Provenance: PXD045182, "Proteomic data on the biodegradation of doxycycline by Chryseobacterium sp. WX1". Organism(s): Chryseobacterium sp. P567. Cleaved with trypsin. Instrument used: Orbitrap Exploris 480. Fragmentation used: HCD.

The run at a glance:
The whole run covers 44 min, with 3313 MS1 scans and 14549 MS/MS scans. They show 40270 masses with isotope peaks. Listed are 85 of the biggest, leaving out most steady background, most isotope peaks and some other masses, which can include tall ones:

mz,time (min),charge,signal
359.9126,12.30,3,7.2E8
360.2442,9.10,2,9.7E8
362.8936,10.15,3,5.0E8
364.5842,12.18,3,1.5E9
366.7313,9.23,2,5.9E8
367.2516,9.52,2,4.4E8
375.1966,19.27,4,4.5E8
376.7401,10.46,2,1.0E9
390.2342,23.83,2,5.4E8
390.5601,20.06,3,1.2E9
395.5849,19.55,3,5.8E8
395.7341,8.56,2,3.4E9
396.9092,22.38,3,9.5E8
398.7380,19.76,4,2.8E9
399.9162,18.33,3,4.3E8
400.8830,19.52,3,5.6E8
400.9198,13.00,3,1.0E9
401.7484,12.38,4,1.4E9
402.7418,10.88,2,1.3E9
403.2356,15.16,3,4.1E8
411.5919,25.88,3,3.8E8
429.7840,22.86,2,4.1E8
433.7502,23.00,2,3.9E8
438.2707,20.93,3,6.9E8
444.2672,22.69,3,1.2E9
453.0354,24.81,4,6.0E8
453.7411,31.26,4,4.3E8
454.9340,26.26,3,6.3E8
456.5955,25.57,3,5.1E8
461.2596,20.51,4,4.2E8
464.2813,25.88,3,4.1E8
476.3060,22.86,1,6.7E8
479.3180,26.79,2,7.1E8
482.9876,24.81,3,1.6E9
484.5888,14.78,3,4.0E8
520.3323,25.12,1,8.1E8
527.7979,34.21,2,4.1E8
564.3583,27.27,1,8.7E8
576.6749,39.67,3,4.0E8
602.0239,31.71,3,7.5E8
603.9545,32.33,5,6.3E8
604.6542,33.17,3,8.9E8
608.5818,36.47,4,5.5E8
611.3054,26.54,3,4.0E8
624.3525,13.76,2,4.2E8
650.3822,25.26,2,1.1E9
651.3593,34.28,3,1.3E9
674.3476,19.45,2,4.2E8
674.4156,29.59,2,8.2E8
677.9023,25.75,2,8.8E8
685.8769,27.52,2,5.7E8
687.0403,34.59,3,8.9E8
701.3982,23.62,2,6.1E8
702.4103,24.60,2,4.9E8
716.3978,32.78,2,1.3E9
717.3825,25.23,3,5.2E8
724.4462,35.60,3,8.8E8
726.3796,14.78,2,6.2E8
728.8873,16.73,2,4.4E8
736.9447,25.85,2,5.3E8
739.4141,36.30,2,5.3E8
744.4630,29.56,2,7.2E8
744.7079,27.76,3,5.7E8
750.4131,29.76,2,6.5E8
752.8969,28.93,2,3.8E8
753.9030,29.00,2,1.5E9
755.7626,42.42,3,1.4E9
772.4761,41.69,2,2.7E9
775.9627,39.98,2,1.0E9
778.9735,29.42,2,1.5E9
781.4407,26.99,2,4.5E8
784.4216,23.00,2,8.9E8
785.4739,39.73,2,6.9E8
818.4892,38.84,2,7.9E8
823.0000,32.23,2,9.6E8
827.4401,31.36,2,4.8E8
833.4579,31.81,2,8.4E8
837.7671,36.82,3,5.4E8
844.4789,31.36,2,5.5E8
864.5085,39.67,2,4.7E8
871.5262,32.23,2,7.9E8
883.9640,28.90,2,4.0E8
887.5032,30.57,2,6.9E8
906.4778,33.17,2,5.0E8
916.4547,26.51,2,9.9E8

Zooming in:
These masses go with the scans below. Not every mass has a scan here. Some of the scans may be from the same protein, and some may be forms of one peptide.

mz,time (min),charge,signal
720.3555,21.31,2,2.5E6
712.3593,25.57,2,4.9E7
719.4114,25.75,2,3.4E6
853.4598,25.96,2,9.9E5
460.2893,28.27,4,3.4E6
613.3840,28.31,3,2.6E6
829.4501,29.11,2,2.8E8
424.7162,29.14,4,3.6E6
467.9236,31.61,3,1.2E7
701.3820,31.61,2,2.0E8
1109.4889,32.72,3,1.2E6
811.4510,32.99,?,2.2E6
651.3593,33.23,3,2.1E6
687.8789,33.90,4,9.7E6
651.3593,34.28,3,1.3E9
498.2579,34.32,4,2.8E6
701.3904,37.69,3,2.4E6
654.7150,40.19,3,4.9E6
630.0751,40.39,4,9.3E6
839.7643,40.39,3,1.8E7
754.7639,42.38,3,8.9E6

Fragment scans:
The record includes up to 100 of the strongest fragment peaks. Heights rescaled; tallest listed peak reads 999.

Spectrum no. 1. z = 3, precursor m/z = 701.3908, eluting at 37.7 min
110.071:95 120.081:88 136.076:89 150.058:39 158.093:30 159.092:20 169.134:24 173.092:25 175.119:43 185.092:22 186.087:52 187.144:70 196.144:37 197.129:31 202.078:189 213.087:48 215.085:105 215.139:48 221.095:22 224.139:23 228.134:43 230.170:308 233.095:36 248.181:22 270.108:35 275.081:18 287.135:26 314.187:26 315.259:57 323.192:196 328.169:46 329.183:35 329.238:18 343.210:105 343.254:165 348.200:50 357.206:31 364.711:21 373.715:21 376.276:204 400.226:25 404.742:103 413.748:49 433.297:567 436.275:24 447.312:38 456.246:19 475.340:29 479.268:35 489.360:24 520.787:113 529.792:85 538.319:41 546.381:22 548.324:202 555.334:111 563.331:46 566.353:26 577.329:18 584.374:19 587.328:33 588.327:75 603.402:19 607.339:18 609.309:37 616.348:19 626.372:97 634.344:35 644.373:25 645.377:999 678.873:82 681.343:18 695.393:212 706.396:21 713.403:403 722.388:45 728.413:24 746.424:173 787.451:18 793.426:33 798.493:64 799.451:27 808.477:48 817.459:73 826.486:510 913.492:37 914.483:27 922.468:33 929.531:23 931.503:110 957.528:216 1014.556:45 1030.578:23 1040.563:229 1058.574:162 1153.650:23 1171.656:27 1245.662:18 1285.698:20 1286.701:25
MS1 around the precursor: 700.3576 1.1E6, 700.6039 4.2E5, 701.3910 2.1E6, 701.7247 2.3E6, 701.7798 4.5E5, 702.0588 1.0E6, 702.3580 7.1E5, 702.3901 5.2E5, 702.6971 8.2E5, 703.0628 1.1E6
Candidates:
1. (+229.16)-LPDASLMTINATPDGK(+229.16) (99%)
Interpreted peaks:
| m/z | ion |
|---|---|
| 376.276 | y1 |
| 433.297 | y2 |
| 548.324 | y3 |
| 645.377 | y4 |
| 323.192 | y4++ |
| 746.424 | y5 |
| 373.715 | y5++ |
| 817.459 | y6 |
| 931.503 | y7 |
| 343.254 | b1 |
| 555.334 | b3 |
| 626.372 | b4 |
| 713.403 | b5 |
| 826.486 | b6 |
| 957.528 | b7 |
| 1058.574 | b8 |
| 1171.656 | b9 |
| 1285.698 | b10 |
| 314.187 | y4-H2O++ |
| 728.413 | y5-H2O |
| 364.711 | y5-H2O++ |
| 799.451 | y6-H2O |
| 400.226 | y6-H2O++ |
| 913.492 | y7-H2O |
| 914.483 | y7-NH3 |
| 808.477 | b6-H2O |
| 1040.563 | b8-H2O |
| 1153.650 | b9-H2O |
| 315.259 | a1 |
| 798.493 | a6 |
| 929.531 | a7 |
| 1030.578 | a8 |
| 158.093 | int(NA-CO) |
| 173.092 | int(AT) |
| 185.092 | int(PD-CO) |
| 186.087 | int(NA) |
| 187.144 | int(TI-CO) |
| 197.129 | int(TI-H2O) |
| 213.087 | int(PD) |
| 215.085 | int(MT-H2O) |
| 215.139 | int(TI) |
| 228.134 | int(IN) |
| 233.095 | int(MT) |
| 270.108 | int(PDG) |
| 287.135 | int(NAT) |
| 329.183 | int(TIN) |
| 230.170 | cleaved tag |
| 1286.701 | b10 M+1 |

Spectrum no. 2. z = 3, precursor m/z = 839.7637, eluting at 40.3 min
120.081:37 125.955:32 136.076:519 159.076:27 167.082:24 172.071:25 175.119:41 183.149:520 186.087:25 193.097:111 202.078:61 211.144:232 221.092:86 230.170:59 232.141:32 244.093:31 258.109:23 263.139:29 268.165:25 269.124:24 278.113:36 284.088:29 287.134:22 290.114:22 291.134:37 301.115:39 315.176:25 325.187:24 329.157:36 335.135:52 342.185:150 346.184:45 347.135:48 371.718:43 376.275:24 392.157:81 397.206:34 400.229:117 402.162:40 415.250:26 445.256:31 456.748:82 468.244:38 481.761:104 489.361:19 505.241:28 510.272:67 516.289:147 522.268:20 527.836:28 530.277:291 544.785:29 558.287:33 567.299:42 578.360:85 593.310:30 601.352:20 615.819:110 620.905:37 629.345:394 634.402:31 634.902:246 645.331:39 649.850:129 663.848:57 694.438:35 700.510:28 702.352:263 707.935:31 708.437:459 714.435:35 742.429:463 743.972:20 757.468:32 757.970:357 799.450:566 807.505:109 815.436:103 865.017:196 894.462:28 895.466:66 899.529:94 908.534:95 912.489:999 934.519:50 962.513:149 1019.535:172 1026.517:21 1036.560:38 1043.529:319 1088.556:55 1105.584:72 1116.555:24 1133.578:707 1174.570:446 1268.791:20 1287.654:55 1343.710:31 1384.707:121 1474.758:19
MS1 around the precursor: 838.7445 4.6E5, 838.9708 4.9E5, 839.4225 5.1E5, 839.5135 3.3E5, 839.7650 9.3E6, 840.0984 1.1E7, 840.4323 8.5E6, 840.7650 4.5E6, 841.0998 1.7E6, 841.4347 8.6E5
Candidates:
1. (+229.16)-GQDVIGYGNPIMMPIGEAVNGR (99%)
Interpreted peaks:
| m/z | ion |
|---|---|
| 175.119 | y1 |
| 232.141 | y2 |
| 346.184 | y3 |
| 445.256 | y4 |
| 516.289 | y5 |
| 645.331 | y6 |
| 702.352 | y7 |
| 815.436 | y8 |
| 912.489 | y9 |
| 456.748 | y9++ |
| 1043.529 | y10 |
| 522.268 | y10++ |
| 1174.570 | y11 |
| 1287.654 | y12 |
| 1384.707 | y13 |
| 415.250 | b2 |
| 530.277 | b3 |
| 629.345 | b4 |
| 742.429 | b5 |
| 799.450 | b6 |
| 962.513 | b7 |
| 1019.535 | b8 |
| 1133.578 | b9 |
| 1343.710 | b11 |
| 1474.758 | b12 |
| 329.157 | y3-NH3 |
| 895.466 | y9-NH3 |
| 1116.555 | b9-NH3 |
| 601.352 | a4 |
| 714.435 | a5 |
| 934.519 | a7 |
| 1105.584 | a9 |
| 172.071 | int(GN) |
| 183.149 | int(PI-CO) |
| 193.097 | int(GY-CO) |
| 211.144 | int(PI) |
| 221.092 | int(GY) |
| 244.093 | int(QD) |
| 258.109 | int(GEA) |
| 268.165 | int(PIG) |
| 269.124 | int(GNP) |
| 278.113 | int(GYG) |
| 325.187 | int(NPI) |
| 335.135 | int(YGN) |
| 342.185 | int(PIM) |
| 392.157 | int(GYGN) |
| 397.206 | int(PIGE) |
| 468.244 | int(PIGEA) |
| 136.076 | Y immonium |
| 230.170 | cleaved tag |

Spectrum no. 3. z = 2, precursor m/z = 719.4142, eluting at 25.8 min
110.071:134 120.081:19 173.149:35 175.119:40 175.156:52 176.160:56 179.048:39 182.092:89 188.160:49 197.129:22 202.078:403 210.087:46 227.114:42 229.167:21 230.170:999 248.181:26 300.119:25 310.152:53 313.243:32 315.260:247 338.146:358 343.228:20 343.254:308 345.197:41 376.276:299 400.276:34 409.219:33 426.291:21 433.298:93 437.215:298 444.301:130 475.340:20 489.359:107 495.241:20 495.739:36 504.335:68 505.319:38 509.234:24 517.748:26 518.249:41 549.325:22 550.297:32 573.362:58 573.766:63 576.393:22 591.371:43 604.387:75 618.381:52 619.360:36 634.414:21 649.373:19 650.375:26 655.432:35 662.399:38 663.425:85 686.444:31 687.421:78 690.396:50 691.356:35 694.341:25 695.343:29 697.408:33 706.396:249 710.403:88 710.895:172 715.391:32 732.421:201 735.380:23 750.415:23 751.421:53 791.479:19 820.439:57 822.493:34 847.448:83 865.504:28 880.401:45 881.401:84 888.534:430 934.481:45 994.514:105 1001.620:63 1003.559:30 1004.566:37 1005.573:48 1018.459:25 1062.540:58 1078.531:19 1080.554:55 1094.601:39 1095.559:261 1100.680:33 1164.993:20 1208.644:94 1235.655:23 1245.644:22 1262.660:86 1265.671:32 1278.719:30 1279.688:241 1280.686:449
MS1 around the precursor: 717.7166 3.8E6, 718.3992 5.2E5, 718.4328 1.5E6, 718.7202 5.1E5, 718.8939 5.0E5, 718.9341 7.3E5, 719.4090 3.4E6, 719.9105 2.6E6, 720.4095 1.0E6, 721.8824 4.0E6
Candidates:
1. (+229.16)-ITFDNNQK(+229.16) (90%)
Interpreted peaks:
| m/z | ion |
|---|---|
| 376.276 | y1 |
| 504.335 | y2 |
| 618.381 | y3 |
| 732.421 | y4 |
| 847.448 | y5 |
| 994.514 | y6 |
| 1095.559 | y7 |
| 343.254 | b1 |
| 444.301 | b2 |
| 591.371 | b3 |
| 706.396 | b4 |
| 820.439 | b5 |
| 934.481 | b6 |
| 1062.540 | b7 |
| 715.391 | y4-NH3 |
| 1078.531 | y7-NH3 |
| 426.291 | b2-H2O |
| 573.362 | b3-H2O |
| 315.260 | a1 |
| 710.403 | p-H2O++ |
| 710.895 | p-NH3++ |
| 120.081 | F immonium |
| 230.170 | cleaved tag |

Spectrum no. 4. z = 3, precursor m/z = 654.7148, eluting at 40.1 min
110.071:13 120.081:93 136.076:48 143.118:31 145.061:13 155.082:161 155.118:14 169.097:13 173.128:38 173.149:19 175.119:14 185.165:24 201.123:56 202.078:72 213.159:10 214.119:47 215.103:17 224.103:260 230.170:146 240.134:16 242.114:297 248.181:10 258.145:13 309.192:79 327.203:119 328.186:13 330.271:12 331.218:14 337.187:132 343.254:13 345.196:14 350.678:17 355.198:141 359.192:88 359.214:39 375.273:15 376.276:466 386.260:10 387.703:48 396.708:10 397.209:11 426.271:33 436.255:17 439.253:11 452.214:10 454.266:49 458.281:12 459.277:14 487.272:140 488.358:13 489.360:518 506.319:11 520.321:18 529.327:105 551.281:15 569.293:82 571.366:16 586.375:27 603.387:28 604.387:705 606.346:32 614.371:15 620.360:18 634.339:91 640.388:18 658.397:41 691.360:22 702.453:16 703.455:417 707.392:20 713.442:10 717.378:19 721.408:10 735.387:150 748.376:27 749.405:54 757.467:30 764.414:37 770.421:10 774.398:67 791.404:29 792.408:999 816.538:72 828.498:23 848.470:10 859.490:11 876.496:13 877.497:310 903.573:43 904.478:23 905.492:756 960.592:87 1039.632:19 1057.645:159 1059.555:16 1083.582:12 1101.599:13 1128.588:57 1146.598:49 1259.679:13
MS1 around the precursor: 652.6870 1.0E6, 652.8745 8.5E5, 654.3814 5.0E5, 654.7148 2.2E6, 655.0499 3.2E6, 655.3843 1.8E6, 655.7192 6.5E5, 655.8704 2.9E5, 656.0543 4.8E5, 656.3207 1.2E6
Candidates:
1. (+229.16)-EQFTGIPGSLVDIK(+229.16) (99%)
Interpreted peaks:
| m/z | ion |
|---|---|
| 376.276 | y1 |
| 489.360 | y2 |
| 604.387 | y3 |
| 703.455 | y4 |
| 816.538 | y5 |
| 903.573 | y6 |
| 960.592 | y7 |
| 1057.645 | y8 |
| 529.327 | y8++ |
| 359.214 | b1 |
| 487.272 | b2 |
| 634.339 | b3 |
| 735.387 | b4 |
| 792.408 | b5 |
| 905.492 | b6 |
| 1146.598 | b9 |
| 1259.679 | b10 |
| 586.375 | y3-H2O |
| 1039.632 | y8-H2O |
| 520.321 | y8-H2O++ |
| 717.378 | b4-H2O |
| 774.398 | b5-H2O |
| 1128.588 | b9-H2O |
| 331.218 | a1 |
| 459.277 | a2 |
| 606.346 | a3 |
| 707.392 | a4 |
| 764.414 | a5 |
| 877.497 | a6 |
| 145.061 | int(GS) |
| 155.082 | int(PG) |
| 173.128 | int(SL-CO) |
| 185.165 | int(LV-CO) |
| 201.123 | int(SL) |
| 213.159 | int(LV) |
| 215.103 | int(VD) |
| 224.103 | int(PGS-H2O) |
| 240.134 | int(GSL-H2O) |
| 242.114 | int(PGS) |
| 258.145 | int(GSL) |
| 328.186 | int(LVD) |
| 355.198 | int(IPGS) |
| 454.266 | int(PGSLV) |
| 569.293 | int(PGSLVD) |
| 120.081 | F immonium |
| 230.170 | cleaved tag |

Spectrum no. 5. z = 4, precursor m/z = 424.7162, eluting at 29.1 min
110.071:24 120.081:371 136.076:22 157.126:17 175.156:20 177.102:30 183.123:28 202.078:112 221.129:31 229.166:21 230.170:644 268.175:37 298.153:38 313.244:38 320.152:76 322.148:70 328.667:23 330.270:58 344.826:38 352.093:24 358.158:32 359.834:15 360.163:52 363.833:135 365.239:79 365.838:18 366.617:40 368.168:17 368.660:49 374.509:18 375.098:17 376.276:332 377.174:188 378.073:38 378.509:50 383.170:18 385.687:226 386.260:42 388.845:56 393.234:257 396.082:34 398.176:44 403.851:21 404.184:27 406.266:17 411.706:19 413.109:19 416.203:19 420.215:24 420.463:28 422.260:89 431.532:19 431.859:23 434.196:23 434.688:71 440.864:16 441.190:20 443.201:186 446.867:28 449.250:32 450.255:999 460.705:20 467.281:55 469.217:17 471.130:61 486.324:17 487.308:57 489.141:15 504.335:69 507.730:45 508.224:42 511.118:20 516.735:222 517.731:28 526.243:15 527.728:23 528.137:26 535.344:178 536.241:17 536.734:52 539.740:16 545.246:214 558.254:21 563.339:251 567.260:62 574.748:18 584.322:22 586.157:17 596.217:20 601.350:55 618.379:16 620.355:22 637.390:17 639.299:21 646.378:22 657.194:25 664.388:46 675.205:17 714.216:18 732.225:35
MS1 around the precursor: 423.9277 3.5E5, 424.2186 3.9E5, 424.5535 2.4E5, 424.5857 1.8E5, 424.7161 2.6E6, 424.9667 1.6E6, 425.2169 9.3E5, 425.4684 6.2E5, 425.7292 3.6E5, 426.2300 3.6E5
Against scan 3, the neutral mass is about 258.02 Da heavier. Shared peaks include scan 3's y1, y2 and y3.
Candidates:
1. (+229.16)-YGITFDNNQK(+229.16) and a calcium ion in place of two protons (+37.947 Da), position not fixed by the fragments (90%)
Interpreted peaks:
| m/z | ion |
|---|---|
| 376.276 | y1 |
| 504.335 | y2 |
| 618.379 | y3 |
| 443.201 | y5++ |
| 516.735 | y6++ |
| 567.260 | y7++ |
| 393.234 | b1 |
| 450.255 | b2 |
| 563.339 | b3 |
| 664.388 | b4 |
| 486.324 | y2-H2O |
| 487.308 | y2-NH3 |
| 601.350 | y3-NH3 |
| 434.196 | y5-H2O++ |
| 434.688 | y5-NH3++ |
| 507.730 | y6-H2O++ |
| 508.224 | y6-NH3++ |
| 558.254 | y7-H2O++ |
| 646.378 | b4-H2O |
| 365.239 | a1 |
| 422.260 | a2 |
| 535.344 | a3 |
| 420.215 | p-H2O++++ |
| 420.463 | p-NH3++++ |
| 120.081 | F immonium |
| 136.076 | Y immonium |
| 230.170 | cleaved tag |

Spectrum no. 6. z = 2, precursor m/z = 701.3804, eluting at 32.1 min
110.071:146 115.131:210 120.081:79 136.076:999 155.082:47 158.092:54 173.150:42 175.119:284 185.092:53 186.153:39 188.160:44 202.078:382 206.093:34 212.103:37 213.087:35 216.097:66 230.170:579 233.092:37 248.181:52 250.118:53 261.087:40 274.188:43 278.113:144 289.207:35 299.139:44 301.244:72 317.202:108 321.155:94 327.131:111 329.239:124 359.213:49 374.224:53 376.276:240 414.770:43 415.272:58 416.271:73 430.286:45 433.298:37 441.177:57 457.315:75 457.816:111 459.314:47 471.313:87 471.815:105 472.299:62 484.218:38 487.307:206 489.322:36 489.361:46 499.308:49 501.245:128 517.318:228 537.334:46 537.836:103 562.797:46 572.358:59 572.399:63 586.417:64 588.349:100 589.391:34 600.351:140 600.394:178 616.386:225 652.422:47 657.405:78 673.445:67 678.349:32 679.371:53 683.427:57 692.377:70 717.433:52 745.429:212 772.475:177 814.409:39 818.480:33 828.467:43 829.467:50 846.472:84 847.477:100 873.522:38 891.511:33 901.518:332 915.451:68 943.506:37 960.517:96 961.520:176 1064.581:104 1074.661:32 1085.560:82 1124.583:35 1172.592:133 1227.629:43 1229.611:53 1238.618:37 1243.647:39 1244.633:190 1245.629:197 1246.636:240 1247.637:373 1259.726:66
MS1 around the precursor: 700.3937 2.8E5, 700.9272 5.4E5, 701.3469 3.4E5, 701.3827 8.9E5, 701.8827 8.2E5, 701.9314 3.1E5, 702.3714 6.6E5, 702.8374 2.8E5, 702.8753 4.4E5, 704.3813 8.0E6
Candidates:
1. (+229.16)-SGLTLAEYYR (99%)
Interpreted peaks:
| m/z | ion |
|---|---|
| 175.119 | y1 |
| 501.245 | y3 |
| 814.409 | y6 |
| 915.451 | y7 |
| 1085.560 | y9 |
| 317.202 | b1 |
| 374.224 | b2 |
| 487.307 | b3 |
| 588.349 | b4 |
| 772.475 | b6 |
| 901.518 | b7 |
| 1064.581 | b8 |
| 158.092 | y1-NH3 |
| 321.155 | y2-NH3 |
| 484.218 | y3-NH3 |
| 683.427 | b5-H2O |
| 289.207 | a1 |
| 459.314 | a3 |
| 873.522 | a7 |
| 692.377 | p-H2O++ |
| 136.076 | Y immonium |
| 230.170 | cleaved tag |

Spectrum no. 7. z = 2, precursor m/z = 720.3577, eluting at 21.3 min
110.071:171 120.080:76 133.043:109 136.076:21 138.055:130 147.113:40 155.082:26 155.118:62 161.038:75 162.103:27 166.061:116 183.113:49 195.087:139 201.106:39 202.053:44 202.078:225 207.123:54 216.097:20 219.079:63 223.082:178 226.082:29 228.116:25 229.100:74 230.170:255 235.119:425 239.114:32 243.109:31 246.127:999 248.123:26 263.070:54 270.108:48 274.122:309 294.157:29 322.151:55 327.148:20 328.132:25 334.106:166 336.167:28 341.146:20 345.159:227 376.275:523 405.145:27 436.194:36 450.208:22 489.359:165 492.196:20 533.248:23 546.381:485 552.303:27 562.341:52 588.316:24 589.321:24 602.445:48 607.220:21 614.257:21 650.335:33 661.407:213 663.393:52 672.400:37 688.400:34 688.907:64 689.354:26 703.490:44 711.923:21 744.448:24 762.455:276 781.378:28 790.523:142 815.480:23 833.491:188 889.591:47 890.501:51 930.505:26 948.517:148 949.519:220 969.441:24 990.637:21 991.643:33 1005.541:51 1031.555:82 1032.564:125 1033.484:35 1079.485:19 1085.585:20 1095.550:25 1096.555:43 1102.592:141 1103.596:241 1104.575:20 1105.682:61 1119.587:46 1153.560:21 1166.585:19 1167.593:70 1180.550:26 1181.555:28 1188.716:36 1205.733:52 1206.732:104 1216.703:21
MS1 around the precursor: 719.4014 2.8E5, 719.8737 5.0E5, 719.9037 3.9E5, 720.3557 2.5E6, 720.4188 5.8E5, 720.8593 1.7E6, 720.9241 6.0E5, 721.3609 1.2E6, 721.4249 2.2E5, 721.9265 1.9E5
Candidates:
1. C(+57.02)IAM(+15.99)DATDGLK(+229.16) (99%)
Interpreted peaks:
| m/z | ion |
|---|---|
| 376.275 | y1 |
| 489.359 | y2 |
| 546.381 | y3 |
| 661.407 | y4 |
| 762.455 | y5 |
| 833.491 | y6 |
| 948.517 | y7 |
| 1095.550 | y8 |
| 1166.585 | y9 |
| 274.122 | b2 |
| 345.159 | b3 |
| 492.196 | b4 |
| 607.220 | b5 |
| 744.448 | y5-H2O |
| 815.480 | y6-H2O |
| 930.505 | y7-H2O |
| 1031.555 | y8-CH4SO |
| 1102.592 | y9-CH4SO |
| 327.148 | b3-H2O |
| 614.257 | b6-CH4SO |
| 133.043 | a1 |
| 246.127 | a2 |
| 219.079 | int(AM(+15.99)) |
| 263.070 | int(M(+15.99)D) |
| 334.106 | int(AM(+15.99)D) |
| 405.145 | int(AM(+15.99)DA) |
| 230.170 | cleaved tag |

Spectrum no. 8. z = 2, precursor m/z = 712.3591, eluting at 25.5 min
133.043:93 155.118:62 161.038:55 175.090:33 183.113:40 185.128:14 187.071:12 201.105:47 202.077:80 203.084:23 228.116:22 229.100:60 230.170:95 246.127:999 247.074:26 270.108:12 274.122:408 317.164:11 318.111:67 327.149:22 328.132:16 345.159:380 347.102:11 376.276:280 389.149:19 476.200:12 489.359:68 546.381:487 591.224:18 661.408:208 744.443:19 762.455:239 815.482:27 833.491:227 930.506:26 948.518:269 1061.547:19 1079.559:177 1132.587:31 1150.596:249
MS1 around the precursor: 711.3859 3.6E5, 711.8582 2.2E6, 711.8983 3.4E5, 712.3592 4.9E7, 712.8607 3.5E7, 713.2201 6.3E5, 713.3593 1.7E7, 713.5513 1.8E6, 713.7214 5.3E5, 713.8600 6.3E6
Compared with scan 7, this peptide measures about 16.00 Da lighter. The peaks in common include scan 7's b3, y1, y2, y3, y4, y5, y6 and y7. Shifted by that mass: that scan's b4 to 476.200, b5 to 591.224, y8 to 1079.559, y9 to 1150.596.
Candidates:
1. C(+57.02)IAMDATDGLK(+229.16) (99%)
Interpreted peaks:
| m/z | ion |
|---|---|
| 376.276 | y1 |
| 489.359 | y2 |
| 546.381 | y3 |
| 661.408 | y4 |
| 762.455 | y5 |
| 833.491 | y6 |
| 948.518 | y7 |
| 1079.559 | y8 |
| 1150.596 | y9 |
| 274.122 | b2 |
| 345.159 | b3 |
| 476.200 | b4 |
| 591.224 | b5 |
| 744.443 | y5-H2O |
| 815.482 | y6-H2O |
| 930.506 | y7-H2O |
| 1061.547 | y8-H2O |
| 1132.587 | y9-H2O |
| 327.149 | b3-H2O |
| 133.043 | a1 |
| 246.127 | a2 |
| 317.164 | a3 |
| 175.090 | int(AM-CO) |
| 185.128 | int(IA) |
| 187.071 | int(DA) |
| 203.084 | int(AM) |
| 247.074 | int(MD) |
| 318.111 | int(AMD) |
| 389.149 | int(AMDA) |
| 230.170 | cleaved tag |

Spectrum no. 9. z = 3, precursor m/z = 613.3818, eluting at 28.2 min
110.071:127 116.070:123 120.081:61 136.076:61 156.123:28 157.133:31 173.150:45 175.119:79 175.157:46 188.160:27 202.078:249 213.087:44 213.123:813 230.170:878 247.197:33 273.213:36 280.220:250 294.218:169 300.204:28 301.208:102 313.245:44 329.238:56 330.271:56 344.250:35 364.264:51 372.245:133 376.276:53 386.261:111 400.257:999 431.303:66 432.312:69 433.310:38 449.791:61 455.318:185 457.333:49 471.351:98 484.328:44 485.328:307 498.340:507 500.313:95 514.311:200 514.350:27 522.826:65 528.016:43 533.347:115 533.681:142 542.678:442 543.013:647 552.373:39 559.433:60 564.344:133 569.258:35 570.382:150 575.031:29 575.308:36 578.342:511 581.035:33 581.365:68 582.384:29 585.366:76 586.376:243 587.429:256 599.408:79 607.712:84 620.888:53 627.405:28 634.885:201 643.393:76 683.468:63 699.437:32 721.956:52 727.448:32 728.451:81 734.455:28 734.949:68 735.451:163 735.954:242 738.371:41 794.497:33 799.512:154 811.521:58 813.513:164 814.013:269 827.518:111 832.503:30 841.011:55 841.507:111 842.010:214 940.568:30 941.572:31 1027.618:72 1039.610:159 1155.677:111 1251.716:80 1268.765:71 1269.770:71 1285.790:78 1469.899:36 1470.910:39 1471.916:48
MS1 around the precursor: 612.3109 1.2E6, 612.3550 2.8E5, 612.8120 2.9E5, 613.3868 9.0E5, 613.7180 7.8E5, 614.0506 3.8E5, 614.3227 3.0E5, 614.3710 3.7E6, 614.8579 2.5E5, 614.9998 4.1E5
Candidates:
1. (+229.16)-K(+229.16)PDVEQIK(+229.16)PP (99%)
Interpreted peaks:
| m/z | ion |
|---|---|
| 116.070 | y1 |
| 213.123 | y2 |
| 570.382 | y3 |
| 683.468 | y4 |
| 811.521 | y5 |
| 940.568 | y6 |
| 1251.716 | y9 |
| 587.429 | b1 |
| 294.218 | b1++ |
| 799.512 | b3 |
| 400.257 | b3++ |
| 449.791 | b4++ |
| 1027.618 | b5 |
| 514.311 | b5++ |
| 1155.677 | b6 |
| 578.342 | b6++ |
| 1268.765 | b7 |
| 634.885 | b7++ |
| 813.513 | b8++ |
| 552.373 | y3-H2O |
| 794.497 | y5-NH3 |
| 559.433 | a1 |
| 607.712 | p-NH3+++ |
| 569.258 | int(PDVEQ) |
| 599.408 | int(QIK(+229.16)) |
| 728.451 | int(EQIK(+229.16)) |
| 230.170 | cleaved tag |
| 814.013 | b8++ M+1 |
| 941.572 | y6 M+1 |
| 1269.770 | b7 M+1 |

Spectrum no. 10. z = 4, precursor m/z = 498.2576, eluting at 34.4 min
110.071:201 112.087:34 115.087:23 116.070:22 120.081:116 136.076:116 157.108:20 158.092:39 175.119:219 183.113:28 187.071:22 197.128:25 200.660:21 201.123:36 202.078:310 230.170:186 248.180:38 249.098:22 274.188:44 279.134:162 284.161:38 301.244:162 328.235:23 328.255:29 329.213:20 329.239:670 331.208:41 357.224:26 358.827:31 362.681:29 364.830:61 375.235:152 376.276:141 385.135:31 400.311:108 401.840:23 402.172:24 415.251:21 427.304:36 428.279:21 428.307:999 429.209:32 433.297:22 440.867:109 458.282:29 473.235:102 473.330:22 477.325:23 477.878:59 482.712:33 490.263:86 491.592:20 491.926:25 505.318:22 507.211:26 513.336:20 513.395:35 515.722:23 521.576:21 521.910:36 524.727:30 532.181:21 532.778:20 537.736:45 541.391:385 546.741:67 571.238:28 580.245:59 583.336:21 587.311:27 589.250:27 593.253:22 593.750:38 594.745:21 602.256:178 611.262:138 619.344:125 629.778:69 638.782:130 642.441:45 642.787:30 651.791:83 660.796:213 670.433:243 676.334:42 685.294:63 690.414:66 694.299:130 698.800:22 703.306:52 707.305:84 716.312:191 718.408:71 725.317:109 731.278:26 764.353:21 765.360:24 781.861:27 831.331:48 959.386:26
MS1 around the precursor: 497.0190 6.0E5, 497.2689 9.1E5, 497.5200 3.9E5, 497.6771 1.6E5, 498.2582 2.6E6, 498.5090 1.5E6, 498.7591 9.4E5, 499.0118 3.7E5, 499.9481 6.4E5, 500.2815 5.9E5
Candidates: unknown

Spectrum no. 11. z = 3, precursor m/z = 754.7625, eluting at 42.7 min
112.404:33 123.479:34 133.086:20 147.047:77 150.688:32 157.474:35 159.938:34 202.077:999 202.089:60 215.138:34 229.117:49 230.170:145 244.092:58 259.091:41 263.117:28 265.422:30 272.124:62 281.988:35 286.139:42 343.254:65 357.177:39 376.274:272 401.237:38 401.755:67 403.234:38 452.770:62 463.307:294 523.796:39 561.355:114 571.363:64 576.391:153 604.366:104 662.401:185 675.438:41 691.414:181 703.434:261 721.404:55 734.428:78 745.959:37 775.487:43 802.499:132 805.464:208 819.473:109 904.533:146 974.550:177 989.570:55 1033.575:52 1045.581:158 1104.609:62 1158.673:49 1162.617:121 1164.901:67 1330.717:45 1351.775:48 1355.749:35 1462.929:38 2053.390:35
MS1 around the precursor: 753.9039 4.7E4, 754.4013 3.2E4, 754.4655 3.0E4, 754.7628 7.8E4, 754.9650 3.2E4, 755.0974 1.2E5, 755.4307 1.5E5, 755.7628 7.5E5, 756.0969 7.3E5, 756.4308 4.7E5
Candidates:
1. (+229.16)-LFNVVGDAIDGLQDISK(+229.16) (99%)
Interpreted peaks:
| m/z | ion |
|---|---|
| 376.274 | y1 |
| 463.307 | y2 |
| 576.391 | y3 |
| 691.414 | y4 |
| 819.473 | y5 |
| 989.570 | y7 |
| 1104.609 | y8 |
| 343.254 | b1 |
| 604.366 | b3 |
| 703.434 | b4 |
| 802.499 | b5 |
| 974.550 | b7 |
| 1045.581 | b8 |
| 1158.673 | b9 |
| 1330.717 | b11 |
| 401.237 | y5-H2O++ |
| 675.438 | a4 |
| 244.092 | int(GDA) |
| 272.124 | int(VGD) |
| 286.139 | int(IDG) |
| 357.177 | int(LQD) |
| 230.170 | cleaved tag |

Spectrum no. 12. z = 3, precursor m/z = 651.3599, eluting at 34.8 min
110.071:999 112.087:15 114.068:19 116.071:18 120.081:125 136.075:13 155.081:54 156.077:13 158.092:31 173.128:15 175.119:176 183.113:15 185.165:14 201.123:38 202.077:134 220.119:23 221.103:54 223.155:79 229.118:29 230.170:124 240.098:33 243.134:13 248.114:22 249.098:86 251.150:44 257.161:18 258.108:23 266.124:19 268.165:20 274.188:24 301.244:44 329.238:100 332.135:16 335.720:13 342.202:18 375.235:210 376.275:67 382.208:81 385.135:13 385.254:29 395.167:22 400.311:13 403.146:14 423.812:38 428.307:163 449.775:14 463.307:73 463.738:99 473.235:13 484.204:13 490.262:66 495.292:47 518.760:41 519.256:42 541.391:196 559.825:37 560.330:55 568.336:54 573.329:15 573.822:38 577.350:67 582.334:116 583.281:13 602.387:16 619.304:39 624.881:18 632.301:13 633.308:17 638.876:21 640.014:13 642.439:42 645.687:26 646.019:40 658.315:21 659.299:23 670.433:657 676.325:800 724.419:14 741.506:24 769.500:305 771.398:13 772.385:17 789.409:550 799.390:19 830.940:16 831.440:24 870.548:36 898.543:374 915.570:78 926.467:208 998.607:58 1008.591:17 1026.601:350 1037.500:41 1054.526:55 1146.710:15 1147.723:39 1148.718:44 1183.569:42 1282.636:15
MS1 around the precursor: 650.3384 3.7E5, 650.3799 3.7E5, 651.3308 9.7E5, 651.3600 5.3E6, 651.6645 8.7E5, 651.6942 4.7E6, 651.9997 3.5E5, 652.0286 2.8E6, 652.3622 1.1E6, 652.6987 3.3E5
Candidates:
1. (+229.16)-VVLEVEQHIGEDTVR (99%)
Interpreted peaks:
| m/z | ion |
|---|---|
| 175.119 | y1 |
| 274.188 | y2 |
| 375.235 | y3 |
| 490.262 | y4 |
| 619.304 | y5 |
| 676.325 | y6 |
| 789.409 | y7 |
| 926.467 | y8 |
| 463.738 | y8++ |
| 1054.526 | y9 |
| 1183.569 | y10 |
| 1282.636 | y11 |
| 329.238 | b1 |
| 428.307 | b2 |
| 541.391 | b3 |
| 670.433 | b4 |
| 769.500 | b5 |
| 898.543 | b6 |
| 1026.601 | b7 |
| 582.334 | b8++ |
| 638.876 | b9++ |
| 158.092 | y1-NH3 |
| 257.161 | y2-NH3 |
| 473.235 | y4-NH3 |
| 658.315 | y6-H2O |
| 659.299 | y6-NH3 |
| 771.398 | y7-H2O |
| 772.385 | y7-NH3 |
| 1037.500 | y9-NH3 |
| 518.760 | y9-H2O++ |
| 519.256 | y9-NH3++ |
| 583.281 | y10-H2O++ |
| 633.308 | y11-NH3++ |
| 1008.591 | b7-H2O |
| 573.329 | b8-H2O++ |
| 573.822 | b8-NH3++ |
| 830.940 | b13-H2O++ |
| 831.440 | b13-NH3++ |
| 301.244 | a1 |
| 400.311 | a2 |
| 642.439 | a4 |
| 741.506 | a5 |
| 870.548 | a6 |
| 998.607 | a7 |
| 645.687 | p-NH3+++ |
| 173.128 | int(TV-CO) |
| 183.113 | int(TV-H2O) |
| 201.123 | int(TV) |
| 223.155 | int(HI-CO) |
| 229.118 | int(EV) |
| 240.098 | int(EQ-H2O) |
| 243.134 | int(LE) |
| 251.150 | int(HI) |
| 258.108 | int(EQ) |
| 266.124 | int(QH) |
| 342.202 | int(VLE) |
| 395.167 | int(EQH) |
| 403.146 | int(GEDT) |
| 110.071 | H immonium |
| 112.087 | R-NH3 immonium |
| 230.170 | cleaved tag |
| 646.019 | p-NH3+++ M+1 |

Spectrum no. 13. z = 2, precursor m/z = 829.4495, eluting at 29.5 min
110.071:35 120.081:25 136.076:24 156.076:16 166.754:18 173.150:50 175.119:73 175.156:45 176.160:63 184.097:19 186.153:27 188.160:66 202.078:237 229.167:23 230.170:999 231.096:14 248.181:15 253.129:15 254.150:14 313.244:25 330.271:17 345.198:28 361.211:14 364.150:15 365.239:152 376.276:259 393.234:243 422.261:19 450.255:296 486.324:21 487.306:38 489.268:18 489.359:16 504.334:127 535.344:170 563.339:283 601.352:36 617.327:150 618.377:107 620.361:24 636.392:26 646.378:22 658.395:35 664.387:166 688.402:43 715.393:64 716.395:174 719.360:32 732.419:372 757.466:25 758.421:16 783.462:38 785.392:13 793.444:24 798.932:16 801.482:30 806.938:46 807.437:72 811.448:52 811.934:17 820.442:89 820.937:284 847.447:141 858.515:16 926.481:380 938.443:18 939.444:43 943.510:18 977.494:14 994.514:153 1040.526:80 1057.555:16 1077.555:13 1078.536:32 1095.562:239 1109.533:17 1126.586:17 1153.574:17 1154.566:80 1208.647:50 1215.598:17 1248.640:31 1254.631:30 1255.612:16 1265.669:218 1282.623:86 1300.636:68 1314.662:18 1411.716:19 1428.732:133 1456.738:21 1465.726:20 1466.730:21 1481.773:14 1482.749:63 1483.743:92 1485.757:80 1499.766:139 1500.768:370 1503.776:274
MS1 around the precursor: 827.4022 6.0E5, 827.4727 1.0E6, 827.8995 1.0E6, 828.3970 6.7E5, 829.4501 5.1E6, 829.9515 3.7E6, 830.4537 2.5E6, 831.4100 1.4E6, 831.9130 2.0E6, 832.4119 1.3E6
Against scan 5, this peptide measures about 37.95 Da lighter. Shared peaks include that scan's b1, b2, b3, b4, y1, y2 and y3.
Candidates:
1. (+229.16)-YGITFDNNQK(+229.16) (99%)
Interpreted peaks:
| m/z | ion |
|---|---|
| 376.276 | y1 |
| 504.334 | y2 |
| 618.377 | y3 |
| 732.419 | y4 |
| 847.447 | y5 |
| 994.514 | y6 |
| 1095.562 | y7 |
| 1208.647 | y8 |
| 1265.669 | y9 |
| 393.234 | b1 |
| 450.255 | b2 |
| 563.339 | b3 |
| 664.387 | b4 |
| 811.448 | b5 |
| 926.481 | b6 |
| 1040.526 | b7 |
| 1154.566 | b8 |
| 1282.623 | b9 |
| 486.324 | y2-H2O |
| 487.306 | y2-NH3 |
| 601.352 | y3-NH3 |
| 715.393 | y4-NH3 |
| 977.494 | y6-NH3 |
| 1077.555 | y7-H2O |
| 1078.536 | y7-NH3 |
| 1248.640 | y9-NH3 |
| 646.378 | b4-H2O |
| 793.444 | b5-H2O |
| 365.239 | a1 |
| 422.261 | a2 |
| 535.344 | a3 |
| 636.392 | a4 |
| 783.462 | a5 |
| 1254.631 | a9 |
| 820.442 | p-H2O++ |
| 820.937 | p-NH3++ |
| 364.150 | int(TFD) |
| 120.081 | F immonium |
| 136.076 | Y immonium |
| 230.170 | cleaved tag |

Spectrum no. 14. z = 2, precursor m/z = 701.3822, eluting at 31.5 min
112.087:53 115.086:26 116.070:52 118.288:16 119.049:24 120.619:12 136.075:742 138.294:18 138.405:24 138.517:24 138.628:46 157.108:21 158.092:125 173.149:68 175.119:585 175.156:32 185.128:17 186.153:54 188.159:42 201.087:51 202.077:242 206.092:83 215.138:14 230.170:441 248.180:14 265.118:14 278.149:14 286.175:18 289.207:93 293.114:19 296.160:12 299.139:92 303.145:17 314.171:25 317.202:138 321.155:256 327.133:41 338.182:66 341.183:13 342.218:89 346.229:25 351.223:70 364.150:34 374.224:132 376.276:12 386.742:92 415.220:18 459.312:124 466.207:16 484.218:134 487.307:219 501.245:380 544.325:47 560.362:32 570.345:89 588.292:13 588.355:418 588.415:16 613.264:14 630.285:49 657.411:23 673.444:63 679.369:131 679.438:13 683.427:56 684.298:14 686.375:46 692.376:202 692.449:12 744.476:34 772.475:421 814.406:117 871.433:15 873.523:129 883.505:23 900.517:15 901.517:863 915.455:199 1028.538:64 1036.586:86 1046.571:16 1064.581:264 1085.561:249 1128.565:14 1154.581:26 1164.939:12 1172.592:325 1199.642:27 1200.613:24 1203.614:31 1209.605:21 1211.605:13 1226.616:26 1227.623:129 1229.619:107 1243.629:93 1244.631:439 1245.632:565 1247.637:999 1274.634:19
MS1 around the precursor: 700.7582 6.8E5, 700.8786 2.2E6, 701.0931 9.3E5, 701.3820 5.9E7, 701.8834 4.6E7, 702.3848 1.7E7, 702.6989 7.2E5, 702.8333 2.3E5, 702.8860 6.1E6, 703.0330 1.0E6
Same precursor as scan 6. The peaks in common include that scan's b6, b7, b8, y1, y3, y6, y7 and y9.
Candidates:
1. (+229.16)-SGLTLAEYYR (99%)
Interpreted peaks:
| m/z | ion |
|---|---|
| 175.119 | y1 |
| 338.182 | y2 |
| 501.245 | y3 |
| 630.285 | y4 |
| 814.406 | y6 |
| 915.455 | y7 |
| 1028.538 | y8 |
| 1085.561 | y9 |
| 317.202 | b1 |
| 374.224 | b2 |
| 487.307 | b3 |
| 588.355 | b4 |
| 772.475 | b6 |
| 901.517 | b7 |
| 1064.581 | b8 |
| 157.108 | y1-H2O |
| 158.092 | y1-NH3 |
| 321.155 | y2-NH3 |
| 484.218 | y3-NH3 |
| 613.264 | y4-NH3 |
| 684.298 | y5-NH3 |
| 570.345 | b4-H2O |
| 683.427 | b5-H2O |
| 883.505 | b7-H2O |
| 1046.571 | b8-H2O |
| 289.207 | a1 |
| 346.229 | a2 |
| 459.312 | a3 |
| 560.362 | a4 |
| 744.476 | a6 |
| 873.523 | a7 |
| 1036.586 | a8 |
| 692.376 | p-H2O++ |
| 185.128 | int(LA) |
| 201.087 | int(AE) |
| 215.138 | int(LT) |
| 265.118 | int(EY-CO) |
| 286.175 | int(TLA) |
| 293.114 | int(EY) |
| 296.160 | int(LAE-H2O) |
| 299.139 | int(YY-CO) |
| 314.171 | int(LAE) |
| 327.133 | int(YY) |
| 364.150 | int(AEY) |
| 415.220 | int(TLAE) |
| 112.087 | R-NH3 immonium |
| 136.075 | Y immonium |
| 230.170 | cleaved tag |

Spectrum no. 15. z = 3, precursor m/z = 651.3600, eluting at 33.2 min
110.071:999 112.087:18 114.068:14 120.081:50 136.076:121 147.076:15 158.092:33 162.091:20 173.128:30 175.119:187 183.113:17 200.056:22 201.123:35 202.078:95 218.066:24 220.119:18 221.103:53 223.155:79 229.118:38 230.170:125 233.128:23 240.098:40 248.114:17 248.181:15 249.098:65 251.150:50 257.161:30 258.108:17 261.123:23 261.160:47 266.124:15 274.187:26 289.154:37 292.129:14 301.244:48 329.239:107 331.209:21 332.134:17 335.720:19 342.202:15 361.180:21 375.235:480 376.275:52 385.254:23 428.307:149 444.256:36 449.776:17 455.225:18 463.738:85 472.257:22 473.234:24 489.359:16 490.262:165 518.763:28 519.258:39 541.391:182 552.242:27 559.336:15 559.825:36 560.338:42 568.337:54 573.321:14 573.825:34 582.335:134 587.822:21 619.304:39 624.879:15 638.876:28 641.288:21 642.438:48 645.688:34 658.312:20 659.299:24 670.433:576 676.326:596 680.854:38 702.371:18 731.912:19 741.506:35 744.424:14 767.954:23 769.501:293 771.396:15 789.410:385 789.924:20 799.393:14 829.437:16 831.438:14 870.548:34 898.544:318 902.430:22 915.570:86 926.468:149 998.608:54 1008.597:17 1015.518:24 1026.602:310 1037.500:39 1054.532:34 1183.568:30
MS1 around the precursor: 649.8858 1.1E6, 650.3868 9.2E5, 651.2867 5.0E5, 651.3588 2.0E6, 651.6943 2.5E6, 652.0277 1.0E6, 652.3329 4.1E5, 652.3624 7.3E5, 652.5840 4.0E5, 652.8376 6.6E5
The same precursor as scan 12, but 2 min earlier. Shared peaks include that scan's y4, y5, y6, y7, y8, y8++, y9 and y10.
Candidates:
1. (+229.16)-VVLEVEQHIGEDTVR (99%)
Interpreted peaks:
| m/z | ion |
|---|---|
| 175.119 | y1 |
| 274.187 | y2 |
| 375.235 | y3 |
| 490.262 | y4 |
| 619.304 | y5 |
| 676.326 | y6 |
| 789.410 | y7 |
| 926.468 | y8 |
| 463.738 | y8++ |
| 1054.532 | y9 |
| 1183.568 | y10 |
| 329.239 | b1 |
| 428.307 | b2 |
| 541.391 | b3 |
| 670.433 | b4 |
| 769.501 | b5 |
| 898.544 | b6 |
| 1026.602 | b7 |
| 582.335 | b8++ |
| 638.876 | b9++ |
| 731.912 | b11++ |
| 158.092 | y1-NH3 |
| 257.161 | y2-NH3 |
| 473.234 | y4-NH3 |
| 658.312 | y6-H2O |
| 659.299 | y6-NH3 |
| 771.396 | y7-H2O |
| 455.225 | y8-NH3++ |
| 1037.500 | y9-NH3 |
| 518.763 | y9-H2O++ |
| 519.258 | y9-NH3++ |
| 1008.597 | b7-H2O |
| 573.825 | b8-NH3++ |
| 831.438 | b13-NH3++ |
| 301.244 | a1 |
| 642.438 | a4 |
| 741.506 | a5 |
| 870.548 | a6 |
| 998.608 | a7 |
| 645.688 | p-NH3+++ |
| 173.128 | int(TV-CO) |
| 183.113 | int(TV-H2O) |
| 201.123 | int(TV) |
| 223.155 | int(HI-CO) |
| 229.118 | int(EV) |
| 240.098 | int(EQ-H2O) |
| 251.150 | int(HI) |
| 258.108 | int(EQ) |
| 266.124 | int(QH) |
| 342.202 | int(VLE) |
| 110.071 | H immonium |
| 112.087 | R-NH3 immonium |
| 230.170 | cleaved tag |

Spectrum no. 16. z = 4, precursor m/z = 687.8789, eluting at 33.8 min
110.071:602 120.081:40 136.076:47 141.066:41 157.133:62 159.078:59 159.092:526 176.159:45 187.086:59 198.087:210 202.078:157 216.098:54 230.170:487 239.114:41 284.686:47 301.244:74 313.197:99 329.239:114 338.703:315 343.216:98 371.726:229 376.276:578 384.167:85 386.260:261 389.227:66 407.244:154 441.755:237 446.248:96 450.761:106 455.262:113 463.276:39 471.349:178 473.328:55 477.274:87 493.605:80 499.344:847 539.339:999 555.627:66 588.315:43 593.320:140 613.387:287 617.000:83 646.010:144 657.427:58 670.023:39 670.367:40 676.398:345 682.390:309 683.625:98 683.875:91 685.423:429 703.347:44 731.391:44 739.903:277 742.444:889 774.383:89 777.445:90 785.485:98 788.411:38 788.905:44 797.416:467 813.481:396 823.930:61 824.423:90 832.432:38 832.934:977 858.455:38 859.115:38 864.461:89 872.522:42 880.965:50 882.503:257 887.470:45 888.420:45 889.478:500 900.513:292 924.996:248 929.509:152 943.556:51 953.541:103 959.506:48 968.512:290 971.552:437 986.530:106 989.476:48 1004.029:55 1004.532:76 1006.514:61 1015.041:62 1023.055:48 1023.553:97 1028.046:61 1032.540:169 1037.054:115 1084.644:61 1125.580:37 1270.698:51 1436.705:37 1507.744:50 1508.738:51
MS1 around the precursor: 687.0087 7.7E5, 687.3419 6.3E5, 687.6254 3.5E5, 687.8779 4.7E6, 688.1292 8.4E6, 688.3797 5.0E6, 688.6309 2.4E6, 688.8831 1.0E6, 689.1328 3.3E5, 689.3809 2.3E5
Candidates:
1. (+229.16)-VGIWGASALADDK(+229.16)DNTHYK(+229.16) (99%)
Interpreted peaks:
| m/z | ion |
|---|---|
| 376.276 | y1 |
| 539.339 | y2 |
| 676.398 | y3 |
| 338.703 | y3++ |
| 777.445 | y4 |
| 389.227 | y4++ |
| 446.248 | y5++ |
| 1006.514 | y6 |
| 682.390 | y7++ |
| 455.262 | y7+++ |
| 739.903 | y8++ |
| 493.605 | y8+++ |
| 797.416 | y9++ |
| 832.934 | y10++ |
| 555.627 | y10+++ |
| 889.478 | y11++ |
| 593.320 | y11+++ |
| 924.996 | y12++ |
| 617.000 | y12+++ |
| 968.512 | y13++ |
| 646.010 | y13+++ |
| 1004.029 | y14++ |
| 1032.540 | y15++ |
| 1125.580 | y16++ |
| 788.411 | y17+++ |
| 329.239 | b1 |
| 386.260 | b2 |
| 499.344 | b3 |
| 685.423 | b4 |
| 742.444 | b5 |
| 813.481 | b6 |
| 900.513 | b7 |
| 971.552 | b8 |
| 1084.644 | b9 |
| 1270.698 | b11 |
| 929.509 | b14++ |
| 986.530 | b15++ |
| 1037.054 | b16++ |
| 731.391 | y8-NH3++ |
| 788.905 | y9-NH3++ |
| 823.930 | y10-H2O++ |
| 824.423 | y10-NH3++ |
| 880.965 | y11-NH3++ |
| 959.506 | y13-H2O++ |
| 882.503 | b7-H2O |
| 953.541 | b8-H2O |
| 1028.046 | b16-H2O++ |
| 301.244 | a1 |
| 471.349 | a3 |
| 657.427 | a4 |
| 785.485 | a6 |
| 872.522 | a7 |
| 943.556 | a8 |
| 683.625 | p-NH3++++ |
| 141.066 | int(AS-H2O) |
| 159.078 | int(AS) |
| 198.087 | int(NT-H2O) |
| 216.098 | int(NT) |
| 239.114 | int(TH) |
| 588.315 | int(DDK(+229.16)) |
| 703.347 | int(DDK(+229.16)D) |
| 110.071 | H immonium |
| 136.076 | Y immonium |
| 159.092 | W immonium |
| 230.170 | cleaved tag |
| 683.875 | p-NH3++++ M+1 |
| 1004.532 | y14++ M+1 |

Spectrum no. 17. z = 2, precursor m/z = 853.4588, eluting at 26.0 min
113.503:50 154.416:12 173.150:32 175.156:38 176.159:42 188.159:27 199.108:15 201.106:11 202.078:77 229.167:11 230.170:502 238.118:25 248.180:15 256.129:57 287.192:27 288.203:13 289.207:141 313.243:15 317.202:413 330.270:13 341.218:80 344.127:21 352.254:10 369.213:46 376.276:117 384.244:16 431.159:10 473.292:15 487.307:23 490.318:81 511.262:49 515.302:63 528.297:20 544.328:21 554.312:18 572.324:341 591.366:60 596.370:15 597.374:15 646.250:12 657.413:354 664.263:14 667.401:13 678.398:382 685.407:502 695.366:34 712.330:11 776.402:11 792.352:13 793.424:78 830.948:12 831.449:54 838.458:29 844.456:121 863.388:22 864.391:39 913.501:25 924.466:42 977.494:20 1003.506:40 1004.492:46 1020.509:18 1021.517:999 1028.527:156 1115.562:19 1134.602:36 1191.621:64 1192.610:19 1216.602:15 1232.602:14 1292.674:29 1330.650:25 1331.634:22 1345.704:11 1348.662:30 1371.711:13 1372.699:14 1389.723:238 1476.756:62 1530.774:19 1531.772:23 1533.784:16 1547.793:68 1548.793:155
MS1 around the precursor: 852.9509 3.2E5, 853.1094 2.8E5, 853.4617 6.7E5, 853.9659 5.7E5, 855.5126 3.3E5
Candidates:
1. (+229.16)-SPTGIPMDSTNK(+229.16) (90%)
Interpreted peaks:
| m/z | ion |
|---|---|
| 376.276 | y1 |
| 490.318 | y2 |
| 591.366 | y3 |
| 678.398 | y4 |
| 793.424 | y5 |
| 924.466 | y6 |
| 1021.517 | y7 |
| 511.262 | y7++ |
| 1134.602 | y8 |
| 1191.621 | y9 |
| 1292.674 | y10 |
| 1389.723 | y11 |
| 695.366 | y11++ |
| 317.202 | b1 |
| 515.302 | b3 |
| 572.324 | b4 |
| 685.407 | b5 |
| 913.501 | b7 |
| 1028.527 | b8 |
| 1115.562 | b9 |
| 1216.602 | b10 |
| 1330.650 | b11 |
| 473.292 | y2-NH3 |
| 776.402 | y5-NH3 |
| 1003.506 | y7-H2O |
| 1004.492 | y7-NH3 |
| 1371.711 | y11-H2O |
| 1372.699 | y11-NH3 |
| 554.312 | b4-H2O |
| 667.401 | b5-H2O |
| 289.207 | a1 |
| 487.307 | a3 |
| 544.328 | a4 |
| 657.413 | a5 |
| 844.456 | p-H2O++ |
| 199.108 | int(PT) |
| 238.118 | int(PTG-H2O) |
| 256.129 | int(PTG) |
| 344.127 | int(PMD) |
| 369.213 | int(PTGI) |
| 431.159 | int(PMDS) |
| 646.250 | int(PMDSTN) |
| 230.170 | cleaved tag |

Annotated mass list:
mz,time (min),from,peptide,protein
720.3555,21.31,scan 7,C(+57.02)IAM(+15.99)DATDGLK(+229.16),atpD
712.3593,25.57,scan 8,C(+57.02)IAMDATDGLK(+229.16),atpD
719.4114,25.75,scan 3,(+229.16)-ITFDNNQK(+229.16),Biopolymer transporter ExbD (A0A411DHY3)
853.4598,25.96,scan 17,(+229.16)-SPTGIPMDSTNK(+229.16),Biopolymer transporter ExbD (A0A411DHY3)
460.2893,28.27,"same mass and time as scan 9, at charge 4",(+229.16)-K(+229.16)PDVEQIK(+229.16)PP,Biopolymer transporter ExbD (A0A411DHY3)
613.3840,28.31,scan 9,(+229.16)-K(+229.16)PDVEQIK(+229.16)PP,Biopolymer transporter ExbD (A0A411DHY3)
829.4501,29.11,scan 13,(+229.16)-YGITFDNNQK(+229.16),Biopolymer transporter ExbD (A0A411DHY3)
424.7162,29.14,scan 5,(+229.16)-YGITFDNNQK(+229.16) + a calcium ion in place of two protons (+37.947 Da) (site open),Biopolymer transporter ExbD (A0A411DHY3)
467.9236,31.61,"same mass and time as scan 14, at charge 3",(+229.16)-SGLTLAEYYR,atpD
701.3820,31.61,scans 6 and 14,(+229.16)-SGLTLAEYYR,atpD
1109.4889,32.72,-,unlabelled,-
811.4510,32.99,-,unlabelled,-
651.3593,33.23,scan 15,(+229.16)-VVLEVEQHIGEDTVR,atpD
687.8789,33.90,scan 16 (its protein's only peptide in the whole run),(+229.16)-VGIWGASALADDK(+229.16)DNTHYK(+229.16),Uncharacterized protein (A0AAD0YWV2) (rests on one peptide)
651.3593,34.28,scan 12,(+229.16)-VVLEVEQHIGEDTVR,atpD
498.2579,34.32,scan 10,unlabelled,-
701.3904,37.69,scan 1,(+229.16)-LPDASLMTINATPDGK(+229.16),Biopolymer transporter ExbD (A0A411DHY3)
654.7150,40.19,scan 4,(+229.16)-EQFTGIPGSLVDIK(+229.16),atpD
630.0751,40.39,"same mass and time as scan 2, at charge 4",(+229.16)-GQDVIGYGNPIMMPIGEAVNGR,atpD
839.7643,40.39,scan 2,(+229.16)-GQDVIGYGNPIMMPIGEAVNGR,atpD
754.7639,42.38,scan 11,(+229.16)-LFNVVGDAIDGLQDISK(+229.16),atpD

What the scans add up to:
- Scans 1, 3, 5, 9, 13 and 17: 5 peptides of Biopolymer transporter ExbD (EU348_01920, A0A411DHY3, Chryseobacterium indologenes). These scans cover residues 37-46, 54-69, 92-101 and 133-144 of its 202 residues.
- Scans 2, 4, 6, 7, 8, 11, 12, 14 and 15: 6 peptides of ATP synthase subunit beta (atpD, A0A411DN17, Chryseobacterium indologenes). These scans cover residues 44-69, 71-109, 255-264 and 446-459 of its 502 residues.